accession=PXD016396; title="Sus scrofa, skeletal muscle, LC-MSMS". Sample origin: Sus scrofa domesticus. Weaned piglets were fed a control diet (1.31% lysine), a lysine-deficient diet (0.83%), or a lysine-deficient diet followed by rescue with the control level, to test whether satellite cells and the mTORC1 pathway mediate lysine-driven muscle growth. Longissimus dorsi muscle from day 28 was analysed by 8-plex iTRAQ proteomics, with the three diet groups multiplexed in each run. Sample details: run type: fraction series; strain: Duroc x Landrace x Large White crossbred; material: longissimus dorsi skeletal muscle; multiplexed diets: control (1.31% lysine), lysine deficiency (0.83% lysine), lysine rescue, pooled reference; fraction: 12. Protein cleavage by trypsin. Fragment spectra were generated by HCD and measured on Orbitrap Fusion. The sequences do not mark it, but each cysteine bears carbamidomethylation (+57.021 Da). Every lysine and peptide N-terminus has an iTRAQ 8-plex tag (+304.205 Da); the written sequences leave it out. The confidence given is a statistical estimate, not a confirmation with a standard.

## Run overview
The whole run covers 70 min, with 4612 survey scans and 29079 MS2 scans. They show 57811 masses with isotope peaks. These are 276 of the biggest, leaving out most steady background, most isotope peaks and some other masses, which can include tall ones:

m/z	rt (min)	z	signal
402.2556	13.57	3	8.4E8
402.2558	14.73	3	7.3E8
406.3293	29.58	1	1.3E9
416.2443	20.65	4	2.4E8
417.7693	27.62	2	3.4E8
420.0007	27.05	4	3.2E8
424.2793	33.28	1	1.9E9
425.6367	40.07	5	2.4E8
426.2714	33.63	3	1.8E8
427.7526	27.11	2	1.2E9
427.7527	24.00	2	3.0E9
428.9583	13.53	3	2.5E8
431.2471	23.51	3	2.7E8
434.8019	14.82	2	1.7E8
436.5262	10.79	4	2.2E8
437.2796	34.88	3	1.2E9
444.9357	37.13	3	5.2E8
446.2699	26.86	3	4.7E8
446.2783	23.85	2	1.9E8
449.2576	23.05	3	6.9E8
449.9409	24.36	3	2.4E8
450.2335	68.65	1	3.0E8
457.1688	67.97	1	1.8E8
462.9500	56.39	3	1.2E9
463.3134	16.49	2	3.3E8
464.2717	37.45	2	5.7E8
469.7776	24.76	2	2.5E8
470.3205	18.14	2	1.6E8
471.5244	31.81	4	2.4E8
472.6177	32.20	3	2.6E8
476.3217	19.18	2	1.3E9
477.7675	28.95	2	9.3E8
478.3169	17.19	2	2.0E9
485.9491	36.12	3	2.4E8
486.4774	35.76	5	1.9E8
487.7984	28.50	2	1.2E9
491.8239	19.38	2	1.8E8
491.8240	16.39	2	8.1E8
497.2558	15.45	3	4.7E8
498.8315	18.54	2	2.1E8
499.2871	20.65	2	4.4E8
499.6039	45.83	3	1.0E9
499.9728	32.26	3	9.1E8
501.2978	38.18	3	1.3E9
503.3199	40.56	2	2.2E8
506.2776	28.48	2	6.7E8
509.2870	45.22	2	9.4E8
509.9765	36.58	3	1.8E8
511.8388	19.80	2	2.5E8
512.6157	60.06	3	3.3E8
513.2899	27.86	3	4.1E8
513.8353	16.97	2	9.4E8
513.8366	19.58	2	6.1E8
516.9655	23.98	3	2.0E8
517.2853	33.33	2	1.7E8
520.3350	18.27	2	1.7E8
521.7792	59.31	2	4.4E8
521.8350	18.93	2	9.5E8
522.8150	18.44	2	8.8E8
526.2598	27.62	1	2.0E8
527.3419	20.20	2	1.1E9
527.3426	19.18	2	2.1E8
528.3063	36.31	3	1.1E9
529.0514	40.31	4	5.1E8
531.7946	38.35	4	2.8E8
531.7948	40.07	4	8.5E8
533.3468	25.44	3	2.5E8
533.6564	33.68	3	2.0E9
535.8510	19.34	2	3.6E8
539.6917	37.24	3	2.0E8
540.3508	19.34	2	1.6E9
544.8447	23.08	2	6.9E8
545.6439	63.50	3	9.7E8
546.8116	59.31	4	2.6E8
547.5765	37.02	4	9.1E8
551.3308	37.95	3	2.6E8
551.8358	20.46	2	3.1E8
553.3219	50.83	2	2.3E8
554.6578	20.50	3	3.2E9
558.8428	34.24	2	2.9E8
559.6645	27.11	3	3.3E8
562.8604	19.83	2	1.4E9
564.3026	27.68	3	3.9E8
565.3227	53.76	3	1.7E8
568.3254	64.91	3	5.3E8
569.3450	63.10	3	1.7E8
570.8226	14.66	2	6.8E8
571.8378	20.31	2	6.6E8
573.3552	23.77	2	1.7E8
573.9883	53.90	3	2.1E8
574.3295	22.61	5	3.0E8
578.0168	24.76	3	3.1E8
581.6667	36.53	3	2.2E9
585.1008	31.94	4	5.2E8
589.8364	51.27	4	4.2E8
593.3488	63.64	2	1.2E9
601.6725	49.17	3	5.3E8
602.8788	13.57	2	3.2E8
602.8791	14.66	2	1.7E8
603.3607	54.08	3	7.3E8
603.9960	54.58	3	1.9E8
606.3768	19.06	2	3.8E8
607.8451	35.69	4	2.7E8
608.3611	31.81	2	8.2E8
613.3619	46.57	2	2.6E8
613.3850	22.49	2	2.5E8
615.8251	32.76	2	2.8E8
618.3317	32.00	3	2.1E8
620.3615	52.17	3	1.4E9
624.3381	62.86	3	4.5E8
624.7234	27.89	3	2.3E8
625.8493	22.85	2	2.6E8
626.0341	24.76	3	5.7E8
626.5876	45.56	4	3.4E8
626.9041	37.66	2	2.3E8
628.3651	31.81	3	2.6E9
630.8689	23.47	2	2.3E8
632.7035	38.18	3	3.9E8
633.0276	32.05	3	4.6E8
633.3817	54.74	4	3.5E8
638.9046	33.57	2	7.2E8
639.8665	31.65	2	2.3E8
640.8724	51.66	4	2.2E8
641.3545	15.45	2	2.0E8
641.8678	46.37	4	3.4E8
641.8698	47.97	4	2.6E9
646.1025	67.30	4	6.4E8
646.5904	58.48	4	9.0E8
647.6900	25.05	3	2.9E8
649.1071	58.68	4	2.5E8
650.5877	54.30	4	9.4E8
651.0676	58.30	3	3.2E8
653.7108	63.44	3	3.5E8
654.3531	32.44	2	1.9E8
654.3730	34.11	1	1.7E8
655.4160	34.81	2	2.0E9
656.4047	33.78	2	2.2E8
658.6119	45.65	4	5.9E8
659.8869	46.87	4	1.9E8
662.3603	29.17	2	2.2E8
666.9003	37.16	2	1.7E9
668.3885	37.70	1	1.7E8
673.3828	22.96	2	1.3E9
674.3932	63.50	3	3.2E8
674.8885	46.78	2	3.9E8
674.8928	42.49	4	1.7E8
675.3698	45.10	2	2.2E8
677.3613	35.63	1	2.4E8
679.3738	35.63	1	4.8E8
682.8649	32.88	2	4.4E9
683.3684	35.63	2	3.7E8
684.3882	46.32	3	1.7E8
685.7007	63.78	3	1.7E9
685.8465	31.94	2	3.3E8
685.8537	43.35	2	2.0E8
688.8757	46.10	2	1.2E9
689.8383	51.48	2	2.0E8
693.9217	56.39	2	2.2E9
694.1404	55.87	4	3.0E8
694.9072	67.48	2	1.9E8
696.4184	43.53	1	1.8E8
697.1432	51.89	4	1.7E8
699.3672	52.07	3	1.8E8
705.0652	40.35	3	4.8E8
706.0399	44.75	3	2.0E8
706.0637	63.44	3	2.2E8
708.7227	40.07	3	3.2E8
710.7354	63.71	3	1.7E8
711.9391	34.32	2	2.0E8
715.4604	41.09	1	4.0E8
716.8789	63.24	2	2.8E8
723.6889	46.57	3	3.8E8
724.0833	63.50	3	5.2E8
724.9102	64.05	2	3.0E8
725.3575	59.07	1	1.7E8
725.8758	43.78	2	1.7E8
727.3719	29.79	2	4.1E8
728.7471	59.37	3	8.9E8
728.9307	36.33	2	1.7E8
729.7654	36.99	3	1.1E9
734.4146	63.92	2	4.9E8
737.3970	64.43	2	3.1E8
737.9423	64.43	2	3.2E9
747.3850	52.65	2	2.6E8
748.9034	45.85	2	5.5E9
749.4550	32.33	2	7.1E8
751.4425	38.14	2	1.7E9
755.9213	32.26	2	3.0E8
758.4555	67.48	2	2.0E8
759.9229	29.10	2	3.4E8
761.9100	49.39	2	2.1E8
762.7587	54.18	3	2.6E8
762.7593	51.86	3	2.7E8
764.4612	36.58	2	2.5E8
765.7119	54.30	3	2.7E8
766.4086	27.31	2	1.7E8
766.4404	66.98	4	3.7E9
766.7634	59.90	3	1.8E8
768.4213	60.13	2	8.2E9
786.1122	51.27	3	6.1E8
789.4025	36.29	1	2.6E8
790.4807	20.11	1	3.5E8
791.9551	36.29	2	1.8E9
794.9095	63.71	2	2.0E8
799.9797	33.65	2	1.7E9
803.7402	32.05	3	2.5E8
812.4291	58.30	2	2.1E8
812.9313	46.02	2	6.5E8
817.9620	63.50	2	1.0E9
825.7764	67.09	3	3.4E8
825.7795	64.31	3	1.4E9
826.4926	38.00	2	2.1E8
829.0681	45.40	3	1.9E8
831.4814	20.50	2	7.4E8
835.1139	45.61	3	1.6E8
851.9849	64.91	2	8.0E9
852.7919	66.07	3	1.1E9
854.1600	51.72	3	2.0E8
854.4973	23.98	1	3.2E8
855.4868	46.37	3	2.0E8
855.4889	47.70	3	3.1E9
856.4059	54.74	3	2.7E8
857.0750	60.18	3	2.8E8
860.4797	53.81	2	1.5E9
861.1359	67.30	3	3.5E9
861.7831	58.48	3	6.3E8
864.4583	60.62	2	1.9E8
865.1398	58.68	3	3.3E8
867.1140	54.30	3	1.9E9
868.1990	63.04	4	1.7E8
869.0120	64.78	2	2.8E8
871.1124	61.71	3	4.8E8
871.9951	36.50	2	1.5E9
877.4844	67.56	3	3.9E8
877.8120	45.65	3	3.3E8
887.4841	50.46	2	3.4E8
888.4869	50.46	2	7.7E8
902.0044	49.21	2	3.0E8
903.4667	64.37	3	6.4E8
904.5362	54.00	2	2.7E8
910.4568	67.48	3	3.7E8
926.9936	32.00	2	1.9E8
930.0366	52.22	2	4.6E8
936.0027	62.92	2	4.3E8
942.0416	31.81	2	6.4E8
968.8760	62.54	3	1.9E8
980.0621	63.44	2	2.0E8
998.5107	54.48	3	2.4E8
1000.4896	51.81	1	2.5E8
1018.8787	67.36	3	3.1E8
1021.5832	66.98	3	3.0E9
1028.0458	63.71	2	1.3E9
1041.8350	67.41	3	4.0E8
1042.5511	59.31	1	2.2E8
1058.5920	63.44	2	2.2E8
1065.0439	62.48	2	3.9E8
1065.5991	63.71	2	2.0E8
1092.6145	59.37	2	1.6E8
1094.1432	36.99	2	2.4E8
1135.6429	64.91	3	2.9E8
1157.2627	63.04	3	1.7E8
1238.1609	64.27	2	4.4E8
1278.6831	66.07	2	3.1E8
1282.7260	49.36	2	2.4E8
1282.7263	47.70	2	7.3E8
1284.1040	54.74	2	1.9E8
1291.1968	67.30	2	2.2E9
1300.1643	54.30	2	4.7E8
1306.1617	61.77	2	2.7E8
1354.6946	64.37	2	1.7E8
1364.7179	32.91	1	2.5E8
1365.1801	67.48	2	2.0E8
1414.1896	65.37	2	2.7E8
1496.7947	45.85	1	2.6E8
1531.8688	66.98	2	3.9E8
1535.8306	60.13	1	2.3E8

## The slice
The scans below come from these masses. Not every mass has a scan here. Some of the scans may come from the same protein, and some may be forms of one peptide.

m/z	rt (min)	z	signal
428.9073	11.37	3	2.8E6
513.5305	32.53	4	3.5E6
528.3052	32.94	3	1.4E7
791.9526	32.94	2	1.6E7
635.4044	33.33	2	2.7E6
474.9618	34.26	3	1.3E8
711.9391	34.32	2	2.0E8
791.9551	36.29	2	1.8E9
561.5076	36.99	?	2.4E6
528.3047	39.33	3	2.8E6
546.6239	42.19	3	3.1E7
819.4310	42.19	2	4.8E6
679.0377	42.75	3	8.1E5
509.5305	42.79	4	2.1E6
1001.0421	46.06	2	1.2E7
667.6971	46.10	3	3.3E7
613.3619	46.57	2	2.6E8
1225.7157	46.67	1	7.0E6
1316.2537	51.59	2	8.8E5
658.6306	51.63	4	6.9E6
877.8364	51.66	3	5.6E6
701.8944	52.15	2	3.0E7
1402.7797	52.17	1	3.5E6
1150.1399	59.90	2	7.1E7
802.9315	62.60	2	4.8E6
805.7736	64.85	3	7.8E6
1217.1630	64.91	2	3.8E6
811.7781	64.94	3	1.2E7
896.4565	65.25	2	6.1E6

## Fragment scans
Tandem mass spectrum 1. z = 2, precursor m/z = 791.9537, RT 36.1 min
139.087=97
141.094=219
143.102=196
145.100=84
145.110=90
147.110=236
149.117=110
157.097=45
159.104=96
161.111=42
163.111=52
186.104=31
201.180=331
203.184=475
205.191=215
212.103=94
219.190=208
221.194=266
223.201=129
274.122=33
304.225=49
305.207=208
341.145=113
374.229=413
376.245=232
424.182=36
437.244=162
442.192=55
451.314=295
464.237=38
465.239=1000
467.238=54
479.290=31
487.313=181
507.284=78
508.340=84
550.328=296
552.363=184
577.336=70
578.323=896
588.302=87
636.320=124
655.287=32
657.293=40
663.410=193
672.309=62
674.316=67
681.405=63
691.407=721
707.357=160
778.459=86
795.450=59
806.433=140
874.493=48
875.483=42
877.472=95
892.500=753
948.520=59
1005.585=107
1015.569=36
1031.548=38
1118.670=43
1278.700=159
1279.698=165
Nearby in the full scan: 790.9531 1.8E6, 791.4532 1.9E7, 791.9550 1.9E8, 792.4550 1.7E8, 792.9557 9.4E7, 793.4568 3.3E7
Call: CIIPNETK (prob. 50%) or CLIPNETK (prob. 50%)
Source protein: Myosin-1 (MYH1, Q9TV61) (or a close relative)
Fragment assignments (top candidate):
b1 465.239
b2 578.323
y5 892.500
b3 691.407
a2 550.328
y1 451.314
a3 663.410
y2 552.363
a1 437.244
int. PNE 341.145
y6 1005.585
int. PN 212.103
y3 681.405
y4 795.450
int. PNET 442.192
y5-H2O 874.493
y7 1118.670
y5-NH3 875.483
b6 1031.548

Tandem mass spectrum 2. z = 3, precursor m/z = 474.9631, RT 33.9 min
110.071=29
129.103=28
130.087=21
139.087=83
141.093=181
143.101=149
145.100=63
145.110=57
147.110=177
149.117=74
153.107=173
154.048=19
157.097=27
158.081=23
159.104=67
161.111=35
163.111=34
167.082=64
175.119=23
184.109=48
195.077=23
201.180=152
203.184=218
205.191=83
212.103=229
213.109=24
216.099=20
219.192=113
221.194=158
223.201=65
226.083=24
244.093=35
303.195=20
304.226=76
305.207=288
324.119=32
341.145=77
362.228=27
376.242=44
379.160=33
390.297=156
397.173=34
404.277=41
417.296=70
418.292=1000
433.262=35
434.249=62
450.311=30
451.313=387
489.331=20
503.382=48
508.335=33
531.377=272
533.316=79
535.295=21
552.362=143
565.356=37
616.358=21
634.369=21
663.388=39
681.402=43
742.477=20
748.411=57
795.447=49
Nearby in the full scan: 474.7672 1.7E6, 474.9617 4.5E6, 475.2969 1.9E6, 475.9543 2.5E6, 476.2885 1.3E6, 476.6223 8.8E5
Call: IIPNETK (prob. 50%) or LIPNETK (prob. 50%)
Source protein: Myosin-1 (MYH1, Q9TV61) (or a close relative)
Fragment assignments (top candidate):
b1 418.292
y1 451.313
b2 531.377
a1 390.297
y2 552.362
int. PNE 341.145
y4 795.447
a2 503.382
y3 681.402
y3-H2O 663.388
b4 742.477

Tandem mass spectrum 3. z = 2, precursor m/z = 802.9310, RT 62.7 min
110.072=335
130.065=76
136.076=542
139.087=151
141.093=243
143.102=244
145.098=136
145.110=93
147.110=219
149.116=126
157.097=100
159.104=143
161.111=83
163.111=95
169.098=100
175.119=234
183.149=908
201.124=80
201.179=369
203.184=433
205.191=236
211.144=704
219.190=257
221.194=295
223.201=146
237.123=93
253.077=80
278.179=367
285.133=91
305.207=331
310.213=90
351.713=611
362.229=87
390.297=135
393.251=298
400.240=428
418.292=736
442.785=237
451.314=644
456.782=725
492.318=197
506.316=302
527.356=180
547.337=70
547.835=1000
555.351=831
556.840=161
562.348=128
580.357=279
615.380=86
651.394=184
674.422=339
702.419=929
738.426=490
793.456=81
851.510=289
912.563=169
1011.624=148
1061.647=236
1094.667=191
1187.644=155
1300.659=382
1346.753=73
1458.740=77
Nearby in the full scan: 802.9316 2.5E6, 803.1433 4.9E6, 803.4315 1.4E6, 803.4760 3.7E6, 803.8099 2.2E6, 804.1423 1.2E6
Call: GSSFQ[+0.9840]TVSALFR (prob. 30%) or GSSFQTVSALFR as its M+1 isotope (prob. 5%) or anything else (prob. 65%)
Source protein: Myosin-1 (MYH1, Q9TV61) (or a close relative), if the peptide is right
Fragment assignments (top candidate):
y4 506.316
y1 175.119
b1 362.229
y7 793.456

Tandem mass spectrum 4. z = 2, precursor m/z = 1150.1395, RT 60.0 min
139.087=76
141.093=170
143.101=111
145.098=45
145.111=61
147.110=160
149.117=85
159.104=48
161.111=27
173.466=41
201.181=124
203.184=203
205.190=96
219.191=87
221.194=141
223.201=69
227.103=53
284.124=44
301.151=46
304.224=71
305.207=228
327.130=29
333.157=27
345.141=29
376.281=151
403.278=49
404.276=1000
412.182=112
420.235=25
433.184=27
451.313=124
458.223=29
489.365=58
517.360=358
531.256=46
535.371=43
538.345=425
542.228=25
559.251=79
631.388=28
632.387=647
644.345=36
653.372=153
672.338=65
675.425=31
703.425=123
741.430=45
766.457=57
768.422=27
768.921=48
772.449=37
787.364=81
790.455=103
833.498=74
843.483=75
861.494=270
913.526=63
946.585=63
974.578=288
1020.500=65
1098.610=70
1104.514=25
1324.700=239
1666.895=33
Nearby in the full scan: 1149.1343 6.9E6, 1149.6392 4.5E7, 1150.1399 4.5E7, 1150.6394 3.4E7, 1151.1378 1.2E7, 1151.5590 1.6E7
Call: VLN[+0.9840]ASAIPEGQFIDSK as its M+1 isotope (prob. 90%)
Source protein: Myosin-1 (MYH1, Q9TV61) (or a close relative)
Fragment assignments:
b1 404.276
b3 632.387
y2 538.345
b2 517.360
b7 974.578
b6 861.494
y9 1324.700
y3 653.372
a1 376.281
y1 451.313
b4 703.425
int. PEGQ 412.182
b5 790.455
int. PEGQF 559.251
b6-H2O 843.483
a6 833.498
y7 1098.610
y5 913.526
a7 946.585
a2 489.365
y4 766.457
int. PE 227.103
int. PEG 284.124
b5-H2O 772.449
y13 1666.895
int. N[+0.9840]ASA 345.141

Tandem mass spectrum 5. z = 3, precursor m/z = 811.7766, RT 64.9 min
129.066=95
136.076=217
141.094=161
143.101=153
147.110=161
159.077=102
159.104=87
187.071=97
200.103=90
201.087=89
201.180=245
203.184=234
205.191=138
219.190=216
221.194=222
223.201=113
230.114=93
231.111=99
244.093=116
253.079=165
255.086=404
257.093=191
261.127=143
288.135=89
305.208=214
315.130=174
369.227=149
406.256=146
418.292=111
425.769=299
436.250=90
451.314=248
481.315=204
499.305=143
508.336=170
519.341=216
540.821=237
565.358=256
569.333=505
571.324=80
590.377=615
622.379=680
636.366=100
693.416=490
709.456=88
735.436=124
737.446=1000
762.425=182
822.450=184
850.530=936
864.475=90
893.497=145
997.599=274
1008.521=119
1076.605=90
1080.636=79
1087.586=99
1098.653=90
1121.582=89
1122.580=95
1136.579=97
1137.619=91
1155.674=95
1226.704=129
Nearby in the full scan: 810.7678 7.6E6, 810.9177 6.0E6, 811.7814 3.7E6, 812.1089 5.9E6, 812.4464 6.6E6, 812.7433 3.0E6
Call: TLAFLFTGAAGADAEAGGGK (prob. 99%)
Source protein: Myosin-1 (MYH1, Q9TV61)
Fragment assignments:
b4 737.446
b5 850.530
y4 622.379
b3 590.377
y5 693.416
b6 997.599
y3 565.358
y1 451.314
b2 519.341
y6 822.450
int. AGAD 315.130
y2 508.336
b1 406.256
y7 893.497
b9 1226.704
y8 1008.521
int. GAD 244.093
int. TG 159.077
int. AD 187.071
y10 1136.579
b8 1155.674
int. GA 129.066
int. TGA 230.114
int. GAA 200.103
b7 1098.653
int. AE 201.087
b7-H2O 1080.636

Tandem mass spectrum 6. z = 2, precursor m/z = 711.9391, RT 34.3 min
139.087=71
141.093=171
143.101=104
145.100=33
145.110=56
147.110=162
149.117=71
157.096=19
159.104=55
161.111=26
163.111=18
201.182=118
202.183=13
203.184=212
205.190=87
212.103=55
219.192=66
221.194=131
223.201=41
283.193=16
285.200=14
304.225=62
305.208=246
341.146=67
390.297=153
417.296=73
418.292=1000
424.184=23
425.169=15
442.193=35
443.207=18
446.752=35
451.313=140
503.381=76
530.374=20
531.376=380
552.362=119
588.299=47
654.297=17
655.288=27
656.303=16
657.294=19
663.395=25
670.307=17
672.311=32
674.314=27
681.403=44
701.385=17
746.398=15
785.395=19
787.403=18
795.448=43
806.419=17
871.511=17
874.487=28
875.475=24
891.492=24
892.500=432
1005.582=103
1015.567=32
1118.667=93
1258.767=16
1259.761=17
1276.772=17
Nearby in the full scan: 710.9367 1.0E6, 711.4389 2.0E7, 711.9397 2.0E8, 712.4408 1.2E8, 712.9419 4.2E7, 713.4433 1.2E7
Call: IIPNETK (prob. 50%) or LIPNETK (prob. 50%)
Source protein: Myosin-1 (MYH1, Q9TV61) (or a close relative)
Fragment assignments (top candidate):
b1 418.292
y5 892.500
b2 531.376
cleaved tag 305.208
a1 390.297
y1 451.313
y2 552.362
y6 1005.582
a2 503.381
int. PN 212.103
y3 681.403
y4 795.448
int. PNET 442.193
y5++ 446.752
y5-H2O 874.487
y3-H2O 663.395
y5-NH3 875.475
b5 871.511

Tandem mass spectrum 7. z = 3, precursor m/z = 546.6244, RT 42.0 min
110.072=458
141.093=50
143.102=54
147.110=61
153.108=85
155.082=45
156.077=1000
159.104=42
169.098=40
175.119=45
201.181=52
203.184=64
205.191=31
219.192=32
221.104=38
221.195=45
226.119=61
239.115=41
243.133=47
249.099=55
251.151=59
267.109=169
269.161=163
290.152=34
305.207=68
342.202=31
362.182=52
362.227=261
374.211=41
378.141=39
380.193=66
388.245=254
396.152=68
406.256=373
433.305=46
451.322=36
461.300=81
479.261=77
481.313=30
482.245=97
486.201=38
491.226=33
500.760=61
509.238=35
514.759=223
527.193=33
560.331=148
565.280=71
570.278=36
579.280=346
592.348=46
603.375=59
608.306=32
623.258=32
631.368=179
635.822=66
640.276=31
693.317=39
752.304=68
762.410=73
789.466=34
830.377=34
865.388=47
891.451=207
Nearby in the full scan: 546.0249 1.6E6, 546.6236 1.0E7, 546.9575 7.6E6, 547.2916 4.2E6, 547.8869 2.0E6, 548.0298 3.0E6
Call: TPGAMEHELVLH (prob. 99%)
Source protein: Myosin-1 (MYH1, Q9TV61) (or a close relative)
Fragment assignments:
y1 156.077
imm. H 110.072
b1 406.256
b8++ 579.280
b7++ 514.759
b6 891.451
b4 631.368
int. EH 267.109
y2 269.161
b3 560.331
int. HELV 479.261
b5 762.410
int. EHE 396.152
b9++ 635.822
int. HEL 380.193
int. PGA 226.119
y2-H2O 251.151
a4 603.375
int. EH-H2O 249.099
int. HEL-H2O 362.182
int. EL 243.133
y5-H2O 592.348
int. PG 155.082
y6++ 374.211
int. EH-CO 239.115
int. EHE-H2O 378.141
int. PGAME 486.201
b8-H2O++ 570.278
int. MEHE 527.193
int. PGAMEH 623.258
int. ELV 342.202
y4 481.313

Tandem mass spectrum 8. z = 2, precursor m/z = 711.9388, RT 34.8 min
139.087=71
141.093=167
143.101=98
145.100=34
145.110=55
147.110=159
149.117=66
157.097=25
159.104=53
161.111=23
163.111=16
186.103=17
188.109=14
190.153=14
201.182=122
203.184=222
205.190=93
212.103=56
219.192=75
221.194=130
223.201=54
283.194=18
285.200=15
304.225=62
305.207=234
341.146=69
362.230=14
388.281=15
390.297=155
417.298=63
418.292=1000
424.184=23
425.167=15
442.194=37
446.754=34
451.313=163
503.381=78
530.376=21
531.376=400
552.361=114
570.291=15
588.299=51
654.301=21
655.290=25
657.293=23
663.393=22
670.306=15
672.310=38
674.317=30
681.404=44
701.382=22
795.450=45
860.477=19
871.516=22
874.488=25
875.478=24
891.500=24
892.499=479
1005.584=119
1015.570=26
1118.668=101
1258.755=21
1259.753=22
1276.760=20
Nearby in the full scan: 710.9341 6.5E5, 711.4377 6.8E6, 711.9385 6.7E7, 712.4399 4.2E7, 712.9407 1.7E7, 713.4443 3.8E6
Call: IIPNETK (prob. 50%) or LIPNETK (prob. 50%)
Source protein: Myosin-1 (MYH1, Q9TV61) (or a close relative)
Fragment assignments (top candidate):
b1 418.292
y5 892.499
b2 531.376
y1 451.313
a1 390.297
y6 1005.584
y2 552.361
a2 503.381
int. PNE 341.146
int. PN 212.103
y4 795.450
y3 681.404
int. PNET 442.194
y5++ 446.754
y5-H2O 874.488
y5-NH3 875.478
y3-H2O 663.393
b5 871.516

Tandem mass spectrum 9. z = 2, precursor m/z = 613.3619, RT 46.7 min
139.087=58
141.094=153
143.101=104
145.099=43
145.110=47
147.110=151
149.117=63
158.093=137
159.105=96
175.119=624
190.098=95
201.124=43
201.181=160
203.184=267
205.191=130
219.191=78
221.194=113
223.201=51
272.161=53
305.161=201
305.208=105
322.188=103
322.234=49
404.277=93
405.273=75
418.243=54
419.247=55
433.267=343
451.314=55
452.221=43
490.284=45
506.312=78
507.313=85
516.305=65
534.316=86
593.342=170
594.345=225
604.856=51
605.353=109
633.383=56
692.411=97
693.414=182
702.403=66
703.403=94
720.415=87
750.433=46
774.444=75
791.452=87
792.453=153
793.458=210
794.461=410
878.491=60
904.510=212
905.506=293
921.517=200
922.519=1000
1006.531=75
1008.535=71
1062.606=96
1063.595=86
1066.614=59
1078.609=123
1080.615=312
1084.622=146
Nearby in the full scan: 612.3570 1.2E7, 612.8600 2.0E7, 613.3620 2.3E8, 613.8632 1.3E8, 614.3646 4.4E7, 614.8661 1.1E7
Call: QTVSALFR (prob. 99%)
Source protein: Myosin-1 (MYH1, Q9TV61) (or a close relative)
Fragment assignments:
y1 175.119
b1 433.267
y7 793.458
y2-NH3 305.161
y5 593.342
y1-NH3 158.093
y2 322.188
y6 692.411
b4-NH3 703.403
b4 720.415
b5 791.452
b2 534.316
y4 506.312
a1 405.273
b5-NH3 774.444
b4-H2O 702.403
b2-H2O 516.305
b3 633.383
y3-NH3 418.243
int. SAL 272.161
precursor-NH3++ 604.856

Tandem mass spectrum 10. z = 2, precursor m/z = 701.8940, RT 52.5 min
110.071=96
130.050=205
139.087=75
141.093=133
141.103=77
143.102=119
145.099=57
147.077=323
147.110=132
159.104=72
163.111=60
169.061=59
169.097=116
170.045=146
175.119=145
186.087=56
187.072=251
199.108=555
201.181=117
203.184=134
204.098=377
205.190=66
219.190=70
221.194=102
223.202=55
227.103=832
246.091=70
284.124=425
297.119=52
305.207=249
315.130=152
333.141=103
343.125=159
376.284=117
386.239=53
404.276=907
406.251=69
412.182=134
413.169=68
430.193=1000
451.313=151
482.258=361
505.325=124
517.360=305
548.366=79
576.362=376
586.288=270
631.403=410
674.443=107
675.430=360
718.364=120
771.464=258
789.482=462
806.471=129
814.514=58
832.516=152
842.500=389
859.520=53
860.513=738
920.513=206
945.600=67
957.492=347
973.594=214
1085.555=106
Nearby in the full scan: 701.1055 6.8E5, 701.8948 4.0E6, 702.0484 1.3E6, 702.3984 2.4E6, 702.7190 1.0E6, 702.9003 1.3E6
Call: VLNASAIPEGQ (prob. 99%)
Source protein: Myosin-1 (MYH1, Q9TV61) (or a close relative)
Fragment assignments:
y4 430.193
b1 404.276
int. PE 227.103
b6 860.513
int. PE-CO 199.108
b5 789.482
int. PEG 284.124
b3 631.403
b6-H2O 842.500
y2 204.098
y1 147.077
b2 517.360
b5-H2O 771.464
y2-NH3 187.072
b7 973.594
y1-NH3 130.050
a6 832.516
y3-H2O 315.130
y4-H2O 412.182
a1 376.284
y3 333.141
y4-NH3 413.169
a7 945.600
y2-H2O 186.087

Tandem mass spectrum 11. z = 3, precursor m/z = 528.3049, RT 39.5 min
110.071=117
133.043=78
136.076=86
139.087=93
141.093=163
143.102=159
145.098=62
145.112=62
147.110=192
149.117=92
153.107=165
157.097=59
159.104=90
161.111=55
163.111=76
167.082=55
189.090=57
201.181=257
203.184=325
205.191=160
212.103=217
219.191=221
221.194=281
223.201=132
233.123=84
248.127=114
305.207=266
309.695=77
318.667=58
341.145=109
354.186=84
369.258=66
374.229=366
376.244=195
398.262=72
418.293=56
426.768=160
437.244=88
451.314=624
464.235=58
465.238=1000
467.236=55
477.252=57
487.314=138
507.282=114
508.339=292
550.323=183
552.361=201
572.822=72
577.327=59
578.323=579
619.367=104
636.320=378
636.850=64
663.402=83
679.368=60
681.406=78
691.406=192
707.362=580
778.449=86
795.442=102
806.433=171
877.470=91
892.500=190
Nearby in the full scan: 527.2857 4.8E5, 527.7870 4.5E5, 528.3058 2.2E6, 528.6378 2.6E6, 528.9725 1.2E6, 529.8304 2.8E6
Call: CIIPNETK (prob. 50%) or CLIPNETK (prob. 50%)
Source protein: Myosin-1 (MYH1, Q9TV61) (or a close relative)
Fragment assignments (top candidate):
b1 465.238
y1 451.314
b2 578.323
cleaved tag 305.207
y2 552.361
b3 691.406
y5 892.500
a2 550.323
int. PNE 341.145
y4 795.442
a1 437.244
y3-H2O 663.402
imm. C(cam) 133.043
y3 681.406

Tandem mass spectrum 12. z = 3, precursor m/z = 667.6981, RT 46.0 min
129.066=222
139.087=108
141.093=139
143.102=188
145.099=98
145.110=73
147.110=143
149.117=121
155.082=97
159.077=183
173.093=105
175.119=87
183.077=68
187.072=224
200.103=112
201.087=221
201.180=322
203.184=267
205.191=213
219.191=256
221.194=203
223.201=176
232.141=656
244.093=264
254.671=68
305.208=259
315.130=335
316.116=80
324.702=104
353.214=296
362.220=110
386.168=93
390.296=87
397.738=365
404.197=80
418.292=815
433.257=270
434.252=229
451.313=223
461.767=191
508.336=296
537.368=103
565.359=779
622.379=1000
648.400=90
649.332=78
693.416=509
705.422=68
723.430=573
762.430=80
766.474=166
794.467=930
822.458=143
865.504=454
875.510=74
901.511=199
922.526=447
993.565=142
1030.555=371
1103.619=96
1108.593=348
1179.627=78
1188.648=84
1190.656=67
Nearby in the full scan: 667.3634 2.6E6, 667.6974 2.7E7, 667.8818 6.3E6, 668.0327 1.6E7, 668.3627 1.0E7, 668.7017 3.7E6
Relative to scan 5, the neutral mass is about 432.24 Da lighter. Shared peaks include scan 5's y1, y2, y4, y5 and y6. Moved by the same mass: scan 5's b5 to 418.292 (b1 here), b6 to 565.359 (b2 here), b8 to 723.430 (b4 here), b9 to 794.467 (b5 here).
Call: LFTGAAGADAEAGGGK (prob. 99%)
Source protein: Myosin-1 (MYH1, Q9TV61)
Fragment assignments:
y4 622.379
b5 794.467
b1 418.292
b2 565.359
b4 723.430
y5 693.416
b6 865.504
b7 922.526
b9 1108.593
int. AGAD 315.130
y2 508.336
int. GAD 244.093
int. AD 187.072
y1 451.313
int. GA 129.066
int. AE 201.087
int. TG 159.077
a5 766.474
y6 822.458
b8 993.565
int. GAA 200.103
int. AE-CO 173.093
a2 537.368
b3-H2O 648.400
a1 390.296
b10 1179.627
int. AE-H2O 183.077
y2++ 254.671
b4-H2O 705.422

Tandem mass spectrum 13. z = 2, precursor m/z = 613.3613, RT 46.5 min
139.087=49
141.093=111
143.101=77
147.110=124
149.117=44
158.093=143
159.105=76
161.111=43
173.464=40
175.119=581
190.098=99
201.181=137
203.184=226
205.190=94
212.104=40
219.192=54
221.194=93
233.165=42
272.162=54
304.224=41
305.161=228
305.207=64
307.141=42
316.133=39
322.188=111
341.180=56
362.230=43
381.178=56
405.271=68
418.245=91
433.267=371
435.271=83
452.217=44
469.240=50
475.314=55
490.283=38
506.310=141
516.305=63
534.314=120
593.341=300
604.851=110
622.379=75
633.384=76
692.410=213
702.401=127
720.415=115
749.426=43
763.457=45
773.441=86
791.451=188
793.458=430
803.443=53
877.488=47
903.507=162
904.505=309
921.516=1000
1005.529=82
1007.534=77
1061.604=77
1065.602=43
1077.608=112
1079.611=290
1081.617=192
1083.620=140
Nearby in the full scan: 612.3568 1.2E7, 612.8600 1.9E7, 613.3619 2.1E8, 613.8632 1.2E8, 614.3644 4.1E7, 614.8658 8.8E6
Same precursor as scan 9 and at about the same time. Recurring here: scan 9's b4, b5, y1, y2, y4, y5, y6 and y7.
Call: QTVSALFR (prob. 99%)
Source protein: Myosin-1 (MYH1, Q9TV61) (or a close relative)
Fragment assignments:
y1 175.119
y7 793.458
b1 433.267
y5 593.341
y2-NH3 305.161
y6 692.410
b5 791.451
y1-NH3 158.093
y4 506.310
b4-H2O 702.401
b2 534.314
b4 720.415
y2 322.188
precursor-NH3++ 604.851
y3-NH3 418.245
b5-H2O 773.441
y3 435.271
b3 633.384
a1 405.271
b2-H2O 516.305
int. SAL 272.162
a5 763.457

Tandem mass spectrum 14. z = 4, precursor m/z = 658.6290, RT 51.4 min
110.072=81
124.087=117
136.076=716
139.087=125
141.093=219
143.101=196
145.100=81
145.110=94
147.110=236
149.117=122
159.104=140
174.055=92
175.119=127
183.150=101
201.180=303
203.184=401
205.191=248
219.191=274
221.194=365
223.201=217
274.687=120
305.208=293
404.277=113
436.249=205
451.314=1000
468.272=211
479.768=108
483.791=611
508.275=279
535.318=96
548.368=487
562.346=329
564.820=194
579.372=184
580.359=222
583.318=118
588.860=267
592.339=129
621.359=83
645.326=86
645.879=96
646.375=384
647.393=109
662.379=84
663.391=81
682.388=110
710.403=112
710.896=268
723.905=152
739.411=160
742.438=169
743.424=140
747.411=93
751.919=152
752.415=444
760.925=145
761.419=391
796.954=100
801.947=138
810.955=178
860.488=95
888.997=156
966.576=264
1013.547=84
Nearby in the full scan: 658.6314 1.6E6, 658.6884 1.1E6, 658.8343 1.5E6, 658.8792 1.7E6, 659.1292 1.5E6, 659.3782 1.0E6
Call: NKDPLN[+0.9840]ETVVGLYQK (prob. 95%)
Source protein: Myosin-1 (MYH1, Q9TV61) (or a close relative)
Fragment assignments:
y1 451.314
imm. Y 136.076
b3++ 483.791
b8-H2O++ 752.415
b8++ 761.419
b6++ 646.375
y2-NH3 562.346
b7++ 710.896
b5++ 588.860
b3 966.576
y2 579.372
b9++ 810.955
y3 742.438
b11++ 888.997
b9-H2O++ 801.947
b10++ 860.488
y9-NH3++ 662.379

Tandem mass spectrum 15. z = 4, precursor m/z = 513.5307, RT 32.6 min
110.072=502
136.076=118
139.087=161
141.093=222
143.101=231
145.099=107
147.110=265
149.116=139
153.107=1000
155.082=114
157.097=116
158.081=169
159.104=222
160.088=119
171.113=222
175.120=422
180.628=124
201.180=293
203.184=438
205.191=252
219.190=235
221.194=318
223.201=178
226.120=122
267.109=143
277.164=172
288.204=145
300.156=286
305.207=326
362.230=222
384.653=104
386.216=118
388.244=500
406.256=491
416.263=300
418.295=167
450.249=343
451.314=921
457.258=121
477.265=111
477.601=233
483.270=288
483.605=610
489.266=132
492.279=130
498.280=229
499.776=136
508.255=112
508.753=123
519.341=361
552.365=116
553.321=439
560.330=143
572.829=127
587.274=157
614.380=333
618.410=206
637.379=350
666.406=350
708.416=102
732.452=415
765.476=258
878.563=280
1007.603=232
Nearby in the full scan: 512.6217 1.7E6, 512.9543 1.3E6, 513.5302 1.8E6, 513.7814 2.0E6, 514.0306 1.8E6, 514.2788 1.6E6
Call: TPGAM[+15.9949]EHELVLHQLR (prob. 99%)
Source protein: Myosin-1 (MYH1, Q9TV61) (or a close relative)
Fragment assignments:
imm. H 110.072
b1 406.256
y4 553.321
y1 175.120
y5 666.406
y3 416.263
y7 878.563
y6 765.476
y8 1007.603
y4++ 277.164
b8++ 587.274
y2 288.204
b3 560.330
y9++ 572.829
int. PGA 226.120

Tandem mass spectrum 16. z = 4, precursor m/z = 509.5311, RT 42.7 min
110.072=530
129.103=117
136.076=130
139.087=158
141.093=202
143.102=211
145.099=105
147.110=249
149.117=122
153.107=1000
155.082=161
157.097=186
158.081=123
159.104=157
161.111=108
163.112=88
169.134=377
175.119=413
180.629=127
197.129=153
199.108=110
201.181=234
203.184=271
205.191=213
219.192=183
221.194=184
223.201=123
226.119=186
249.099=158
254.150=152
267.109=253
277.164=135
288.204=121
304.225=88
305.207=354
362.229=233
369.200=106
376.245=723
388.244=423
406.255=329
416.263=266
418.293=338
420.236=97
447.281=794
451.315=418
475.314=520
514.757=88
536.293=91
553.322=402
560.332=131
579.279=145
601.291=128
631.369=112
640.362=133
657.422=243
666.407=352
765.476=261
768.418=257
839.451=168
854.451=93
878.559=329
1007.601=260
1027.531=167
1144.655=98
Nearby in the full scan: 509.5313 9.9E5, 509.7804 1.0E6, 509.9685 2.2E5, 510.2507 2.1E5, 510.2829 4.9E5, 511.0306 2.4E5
Compared with scan 15, the neutral mass is about 16.00 Da lighter. The peaks in common include scan 15's y2, y3, y4, y4++, y5, y6, y7 and y8. Moved by the same mass, divided by the ion's charge: that scan's b8++ to 579.279.
Call: TPGAMEHELVLHQLR (prob. 99%)
Source protein: Myosin-1 (MYH1, Q9TV61) (or a close relative)
Fragment assignments:
imm. H 110.072
a2 475.314
y1 175.119
y4 553.322
y5 666.407
b1 406.255
y7 878.559
y3 416.263
y6 765.476
y8 1007.601
int. PGA 226.119
b8++ 579.279
y4++ 277.164
b3 560.332
y2 288.204
b4 631.369
y9 1144.655
y4-NH3 536.293
b7++ 514.757

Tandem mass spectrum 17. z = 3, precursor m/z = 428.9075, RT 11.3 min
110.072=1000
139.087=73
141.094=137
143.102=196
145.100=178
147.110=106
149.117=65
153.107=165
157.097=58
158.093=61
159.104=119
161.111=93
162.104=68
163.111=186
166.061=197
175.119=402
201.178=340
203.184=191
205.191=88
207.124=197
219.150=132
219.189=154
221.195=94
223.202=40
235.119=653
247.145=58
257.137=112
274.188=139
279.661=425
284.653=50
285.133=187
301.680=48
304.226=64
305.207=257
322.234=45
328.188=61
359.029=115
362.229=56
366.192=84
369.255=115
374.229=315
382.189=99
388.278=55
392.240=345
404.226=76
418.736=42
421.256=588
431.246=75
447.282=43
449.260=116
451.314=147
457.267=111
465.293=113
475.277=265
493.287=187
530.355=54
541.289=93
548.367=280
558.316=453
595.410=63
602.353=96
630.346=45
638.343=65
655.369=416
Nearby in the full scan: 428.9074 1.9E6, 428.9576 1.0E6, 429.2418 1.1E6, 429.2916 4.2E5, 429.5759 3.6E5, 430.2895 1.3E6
Call: STHPHFVR (prob. 99%)
Source protein: Myosin-1 (MYH1, Q9TV61) (or a close relative)
Fragment assignments:
imm. H 110.072
int. HP 235.119
y3 421.256
y4 558.316
y4++ 279.661
y5 655.369
y1 175.119
int. HP-CO 207.124
int. HF 285.133
y2 274.188
int. FV-CO 219.150
a2 465.293
int. PHF 382.189
a3 602.353
y4-NH3 541.289
y3-NH3 404.226
y5-NH3 638.343
y1-NH3 158.093
y5++ 328.188
int. FV 247.145
b3 630.346

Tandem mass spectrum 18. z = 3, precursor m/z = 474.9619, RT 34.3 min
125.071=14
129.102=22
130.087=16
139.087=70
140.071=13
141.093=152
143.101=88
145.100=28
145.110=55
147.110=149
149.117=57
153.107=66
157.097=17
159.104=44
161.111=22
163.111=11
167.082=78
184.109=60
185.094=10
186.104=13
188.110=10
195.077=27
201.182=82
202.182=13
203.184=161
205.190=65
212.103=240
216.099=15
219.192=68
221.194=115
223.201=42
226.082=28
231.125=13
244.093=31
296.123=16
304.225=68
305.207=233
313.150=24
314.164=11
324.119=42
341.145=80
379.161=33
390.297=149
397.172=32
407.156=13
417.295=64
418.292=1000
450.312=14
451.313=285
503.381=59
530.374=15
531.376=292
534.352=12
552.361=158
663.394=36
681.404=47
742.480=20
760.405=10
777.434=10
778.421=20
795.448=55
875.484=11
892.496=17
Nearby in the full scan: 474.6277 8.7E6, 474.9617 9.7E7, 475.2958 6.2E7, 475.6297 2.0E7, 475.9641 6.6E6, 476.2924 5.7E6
Call: IIPNETK (prob. 50%) or LIPNETK (prob. 50%)
Source protein: Myosin-1 (MYH1, Q9TV61) (or a close relative)
Fragment assignments (top candidate):
b1 418.292
b2 531.376
y1 451.313
int. PN 212.103
cleaved tag 305.207
y2 552.361
a1 390.297
int. PNE 341.145
a2 503.381
y4 795.448
y3 681.404
y3-H2O 663.394
int. NE 244.093
int. NE-H2O 226.082
b4 742.480
y4-NH3 778.421
y5 892.496
y2-H2O 534.352
y4-H2O 777.434

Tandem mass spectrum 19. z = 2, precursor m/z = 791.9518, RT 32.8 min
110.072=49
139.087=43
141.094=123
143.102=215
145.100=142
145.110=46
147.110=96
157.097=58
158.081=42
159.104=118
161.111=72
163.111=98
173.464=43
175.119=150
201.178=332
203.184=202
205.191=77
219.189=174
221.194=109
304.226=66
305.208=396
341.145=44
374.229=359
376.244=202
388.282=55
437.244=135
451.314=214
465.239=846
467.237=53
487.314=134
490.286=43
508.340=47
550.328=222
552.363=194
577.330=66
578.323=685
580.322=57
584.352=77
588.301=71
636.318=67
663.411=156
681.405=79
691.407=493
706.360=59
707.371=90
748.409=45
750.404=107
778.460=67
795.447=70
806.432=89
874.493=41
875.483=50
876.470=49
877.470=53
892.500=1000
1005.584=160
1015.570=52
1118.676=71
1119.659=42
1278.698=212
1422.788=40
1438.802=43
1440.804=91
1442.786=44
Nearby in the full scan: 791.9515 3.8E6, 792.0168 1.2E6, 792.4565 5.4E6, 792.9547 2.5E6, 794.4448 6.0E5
Call: CIIPNETK (prob. 50%) or CLIPNETK (prob. 50%)
Source protein: Myosin-1 (MYH1, Q9TV61) (or a close relative)
Fragment assignments (top candidate):
y5 892.500
b1 465.239
b2 578.323
b3 691.407
a2 550.328
y1 451.314
y2 552.363
y6 1005.584
a3 663.411
a1 437.244
y3 681.405
y7 1118.676
y4 795.447
int. PNE 341.145
y5-H2O 874.493

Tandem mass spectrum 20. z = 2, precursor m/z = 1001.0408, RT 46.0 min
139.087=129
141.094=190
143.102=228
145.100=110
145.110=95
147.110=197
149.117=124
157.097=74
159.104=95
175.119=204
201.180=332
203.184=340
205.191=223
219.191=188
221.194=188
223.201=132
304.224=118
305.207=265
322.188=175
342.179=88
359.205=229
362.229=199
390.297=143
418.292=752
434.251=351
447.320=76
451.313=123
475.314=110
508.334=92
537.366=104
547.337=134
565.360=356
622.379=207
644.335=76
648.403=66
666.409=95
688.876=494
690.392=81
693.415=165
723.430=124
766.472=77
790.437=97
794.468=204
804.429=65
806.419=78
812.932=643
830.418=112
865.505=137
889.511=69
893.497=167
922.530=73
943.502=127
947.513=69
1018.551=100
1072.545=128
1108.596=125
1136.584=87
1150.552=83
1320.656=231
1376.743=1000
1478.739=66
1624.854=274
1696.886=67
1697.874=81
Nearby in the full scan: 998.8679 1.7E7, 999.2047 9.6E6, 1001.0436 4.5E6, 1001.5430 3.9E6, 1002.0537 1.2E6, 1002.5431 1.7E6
The same neutral mass as scan 12, at another charge and at about the same time. Shared peaks include scan 12's b5, b6, b7, b9, y1, y2, y4 and y5.
Call: LFTGAAGADAEAGGGK (prob. 99%)
Source protein: Myosin-1 (MYH1, Q9TV61)
Fragment assignments:
b1 418.292
b2 565.360
y4 622.379
b5 794.468
y7 893.497
y5 693.415
a1 390.297
b6 865.505
b9 1108.596
b4 723.430
y1 451.313
a2 537.366
b3 666.409
y2 508.334
y10 1136.584
a5 766.472
b7 922.530
b3-H2O 648.403

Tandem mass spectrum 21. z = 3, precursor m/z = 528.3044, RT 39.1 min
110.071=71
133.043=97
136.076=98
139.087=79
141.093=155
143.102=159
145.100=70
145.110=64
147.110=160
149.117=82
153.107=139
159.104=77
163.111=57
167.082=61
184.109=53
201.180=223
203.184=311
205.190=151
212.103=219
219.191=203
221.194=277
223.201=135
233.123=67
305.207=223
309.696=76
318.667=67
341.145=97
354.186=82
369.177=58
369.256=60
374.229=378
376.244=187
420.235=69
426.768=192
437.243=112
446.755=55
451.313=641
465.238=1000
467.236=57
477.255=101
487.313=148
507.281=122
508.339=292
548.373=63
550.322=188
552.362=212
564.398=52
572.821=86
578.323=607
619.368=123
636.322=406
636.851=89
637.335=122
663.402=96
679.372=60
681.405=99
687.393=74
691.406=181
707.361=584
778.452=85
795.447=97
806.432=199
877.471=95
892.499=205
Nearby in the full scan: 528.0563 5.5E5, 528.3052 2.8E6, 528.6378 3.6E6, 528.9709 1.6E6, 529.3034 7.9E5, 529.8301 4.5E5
Call: CIIPNETK (prob. 50%) or CLIPNETK (prob. 50%)
Source protein: Myosin-1 (MYH1, Q9TV61) (or a close relative)
Fragment assignments (top candidate):
b1 465.238
y1 451.313
b2 578.323
y2 552.362
y5 892.499
a2 550.322
b3 691.406
a1 437.243
y3 681.405
y4 795.447
int. PNE 341.145
imm. C(cam) 133.043
y5++ 446.755

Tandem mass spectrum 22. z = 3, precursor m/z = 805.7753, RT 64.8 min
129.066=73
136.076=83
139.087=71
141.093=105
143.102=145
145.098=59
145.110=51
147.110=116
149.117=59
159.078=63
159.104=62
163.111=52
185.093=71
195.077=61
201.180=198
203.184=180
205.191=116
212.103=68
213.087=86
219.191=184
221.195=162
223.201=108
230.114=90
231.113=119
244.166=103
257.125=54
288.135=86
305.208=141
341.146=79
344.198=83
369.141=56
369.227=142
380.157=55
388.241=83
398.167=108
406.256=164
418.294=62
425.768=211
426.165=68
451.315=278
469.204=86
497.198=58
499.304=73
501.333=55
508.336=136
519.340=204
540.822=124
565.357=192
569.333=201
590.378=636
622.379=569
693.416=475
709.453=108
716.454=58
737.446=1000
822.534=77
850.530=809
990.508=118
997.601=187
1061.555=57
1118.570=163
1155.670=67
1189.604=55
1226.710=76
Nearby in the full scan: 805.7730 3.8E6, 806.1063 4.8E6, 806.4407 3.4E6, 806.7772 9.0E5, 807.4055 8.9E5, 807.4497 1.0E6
Call: TLAFLFTGAAGAD[-18.0106]AEAGGGK (prob. 45%) or TLAFLFTGAAGADAE[-18.0106]AGGGK (prob. 40%)
Source protein: Myosin-1 (MYH1, Q9TV61)
Fragment assignments (top candidate):
b4 737.446
b5 850.530
b3 590.378
y4 622.379
y5 693.416
y1 451.315
b2 519.340
y3 565.357
b6 997.601
b1 406.256
y10 1118.570
y2 508.336
y8 990.508
a4 709.453
int. TGA 230.114
a5 822.534
b9 1226.710
int. GA 129.066
int. TGA-H2O 212.103
b8 1155.670
y9 1061.555
int. AD[-18.0106]AE 369.141
b2-H2O 501.333
y11 1189.604
int. GAAG 257.125

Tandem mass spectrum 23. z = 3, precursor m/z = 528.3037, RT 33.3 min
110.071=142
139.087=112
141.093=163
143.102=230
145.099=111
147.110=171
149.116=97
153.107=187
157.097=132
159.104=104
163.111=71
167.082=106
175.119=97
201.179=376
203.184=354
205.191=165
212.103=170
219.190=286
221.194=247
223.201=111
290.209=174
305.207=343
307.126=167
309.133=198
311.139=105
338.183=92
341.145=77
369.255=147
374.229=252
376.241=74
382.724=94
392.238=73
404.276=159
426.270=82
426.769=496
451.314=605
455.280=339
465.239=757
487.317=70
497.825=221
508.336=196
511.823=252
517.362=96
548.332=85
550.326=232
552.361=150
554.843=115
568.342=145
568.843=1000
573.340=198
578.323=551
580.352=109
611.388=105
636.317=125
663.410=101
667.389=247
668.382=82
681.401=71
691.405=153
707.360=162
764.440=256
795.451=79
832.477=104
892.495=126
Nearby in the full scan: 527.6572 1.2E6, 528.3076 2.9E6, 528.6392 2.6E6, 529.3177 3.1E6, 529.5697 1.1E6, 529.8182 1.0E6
Call: CIIPNETK (prob. 50%) or CLIPNETK (prob. 50%)
Source protein: Myosin-1 (MYH1, Q9TV61) (or a close relative)
Fragment assignments (top candidate):
b1 465.239
y1 451.314
b2 578.323
cleaved tag 305.207
a2 550.326
b3 691.405
y2 552.361
y5 892.495
a3 663.410
y4 795.451
int. PNE 341.145
y3 681.401

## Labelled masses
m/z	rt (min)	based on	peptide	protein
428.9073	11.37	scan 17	STHPHFVR	MYH1 (or a close relative)
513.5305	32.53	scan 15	TPGAM[+15.9949]EHELVLHQLR	MYH1 (or a close relative)
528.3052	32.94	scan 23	CIIPNETK (I or L uncertain)	MYH1 (or a close relative)
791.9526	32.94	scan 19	CIIPNETK (I or L uncertain)	MYH1 (or a close relative)
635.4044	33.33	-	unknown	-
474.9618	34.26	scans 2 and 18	IIPNETK (I or L uncertain)	MYH1 (or a close relative)
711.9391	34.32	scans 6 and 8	IIPNETK (I or L uncertain)	MYH1 (or a close relative)
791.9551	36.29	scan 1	CIIPNETK (I or L uncertain)	MYH1 (or a close relative)
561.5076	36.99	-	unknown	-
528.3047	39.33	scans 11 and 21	CIIPNETK (I or L uncertain)	MYH1 (or a close relative)
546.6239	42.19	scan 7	TPGAMEHELVLH	MYH1 (or a close relative)
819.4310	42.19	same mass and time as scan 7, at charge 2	TPGAMEHELVLH	MYH1 (or a close relative)
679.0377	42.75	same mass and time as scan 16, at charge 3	TPGAMEHELVLHQLR	MYH1 (or a close relative)
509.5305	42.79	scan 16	TPGAMEHELVLHQLR	MYH1 (or a close relative)
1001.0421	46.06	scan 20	LFTGAAGADAEAGGGK	MYH1
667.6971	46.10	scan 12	LFTGAAGADAEAGGGK	MYH1
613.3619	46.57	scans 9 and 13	QTVSALFR	MYH1 (or a close relative)
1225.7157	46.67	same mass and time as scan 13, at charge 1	QTVSALFR	MYH1 (or a close relative)
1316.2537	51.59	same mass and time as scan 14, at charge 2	NKDPLN[+0.9840]ETVVGLYQK	MYH1 (or a close relative)
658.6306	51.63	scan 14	NKDPLN[+0.9840]ETVVGLYQK	MYH1 (or a close relative)
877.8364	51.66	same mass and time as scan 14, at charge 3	NKDPLN[+0.9840]ETVVGLYQK	MYH1 (or a close relative)
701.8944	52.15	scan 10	VLNASAIPEGQ	MYH1 (or a close relative)
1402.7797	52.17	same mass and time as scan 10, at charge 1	VLNASAIPEGQ	MYH1 (or a close relative)
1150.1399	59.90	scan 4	VLN[+0.9840]ASAIPEGQFIDSK as its M+1 isotope	MYH1 (or a close relative)
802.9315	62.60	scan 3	GSSFQ[+0.9840]TVSALFR (only a guess)	MYH1 (or a close relative), if the peptide is right
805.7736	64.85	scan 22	TLAFLFTGAAGAD[-18.0106]AEAGGGK (site uncertain)	MYH1
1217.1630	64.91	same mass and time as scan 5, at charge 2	TLAFLFTGAAGADAEAGGGK	MYH1
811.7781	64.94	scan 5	TLAFLFTGAAGADAEAGGGK	MYH1
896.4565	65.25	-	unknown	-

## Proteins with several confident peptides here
- Scans 1, 2, 4, 5, 6, 7, 8, 9, 10, 11, 12, 13, 14, 15, 16, 17, 18, 19, 20, 21, 22 and 23: 11 peptides of Myosin-1 (MYH1, Q9TV61). These scans cover residues 600-614, 619-638, 649-656, 668-698 and 728-743 of its 1939 residues. 9 of the peptides could also come from a close relative. Scan 3 may belong here too.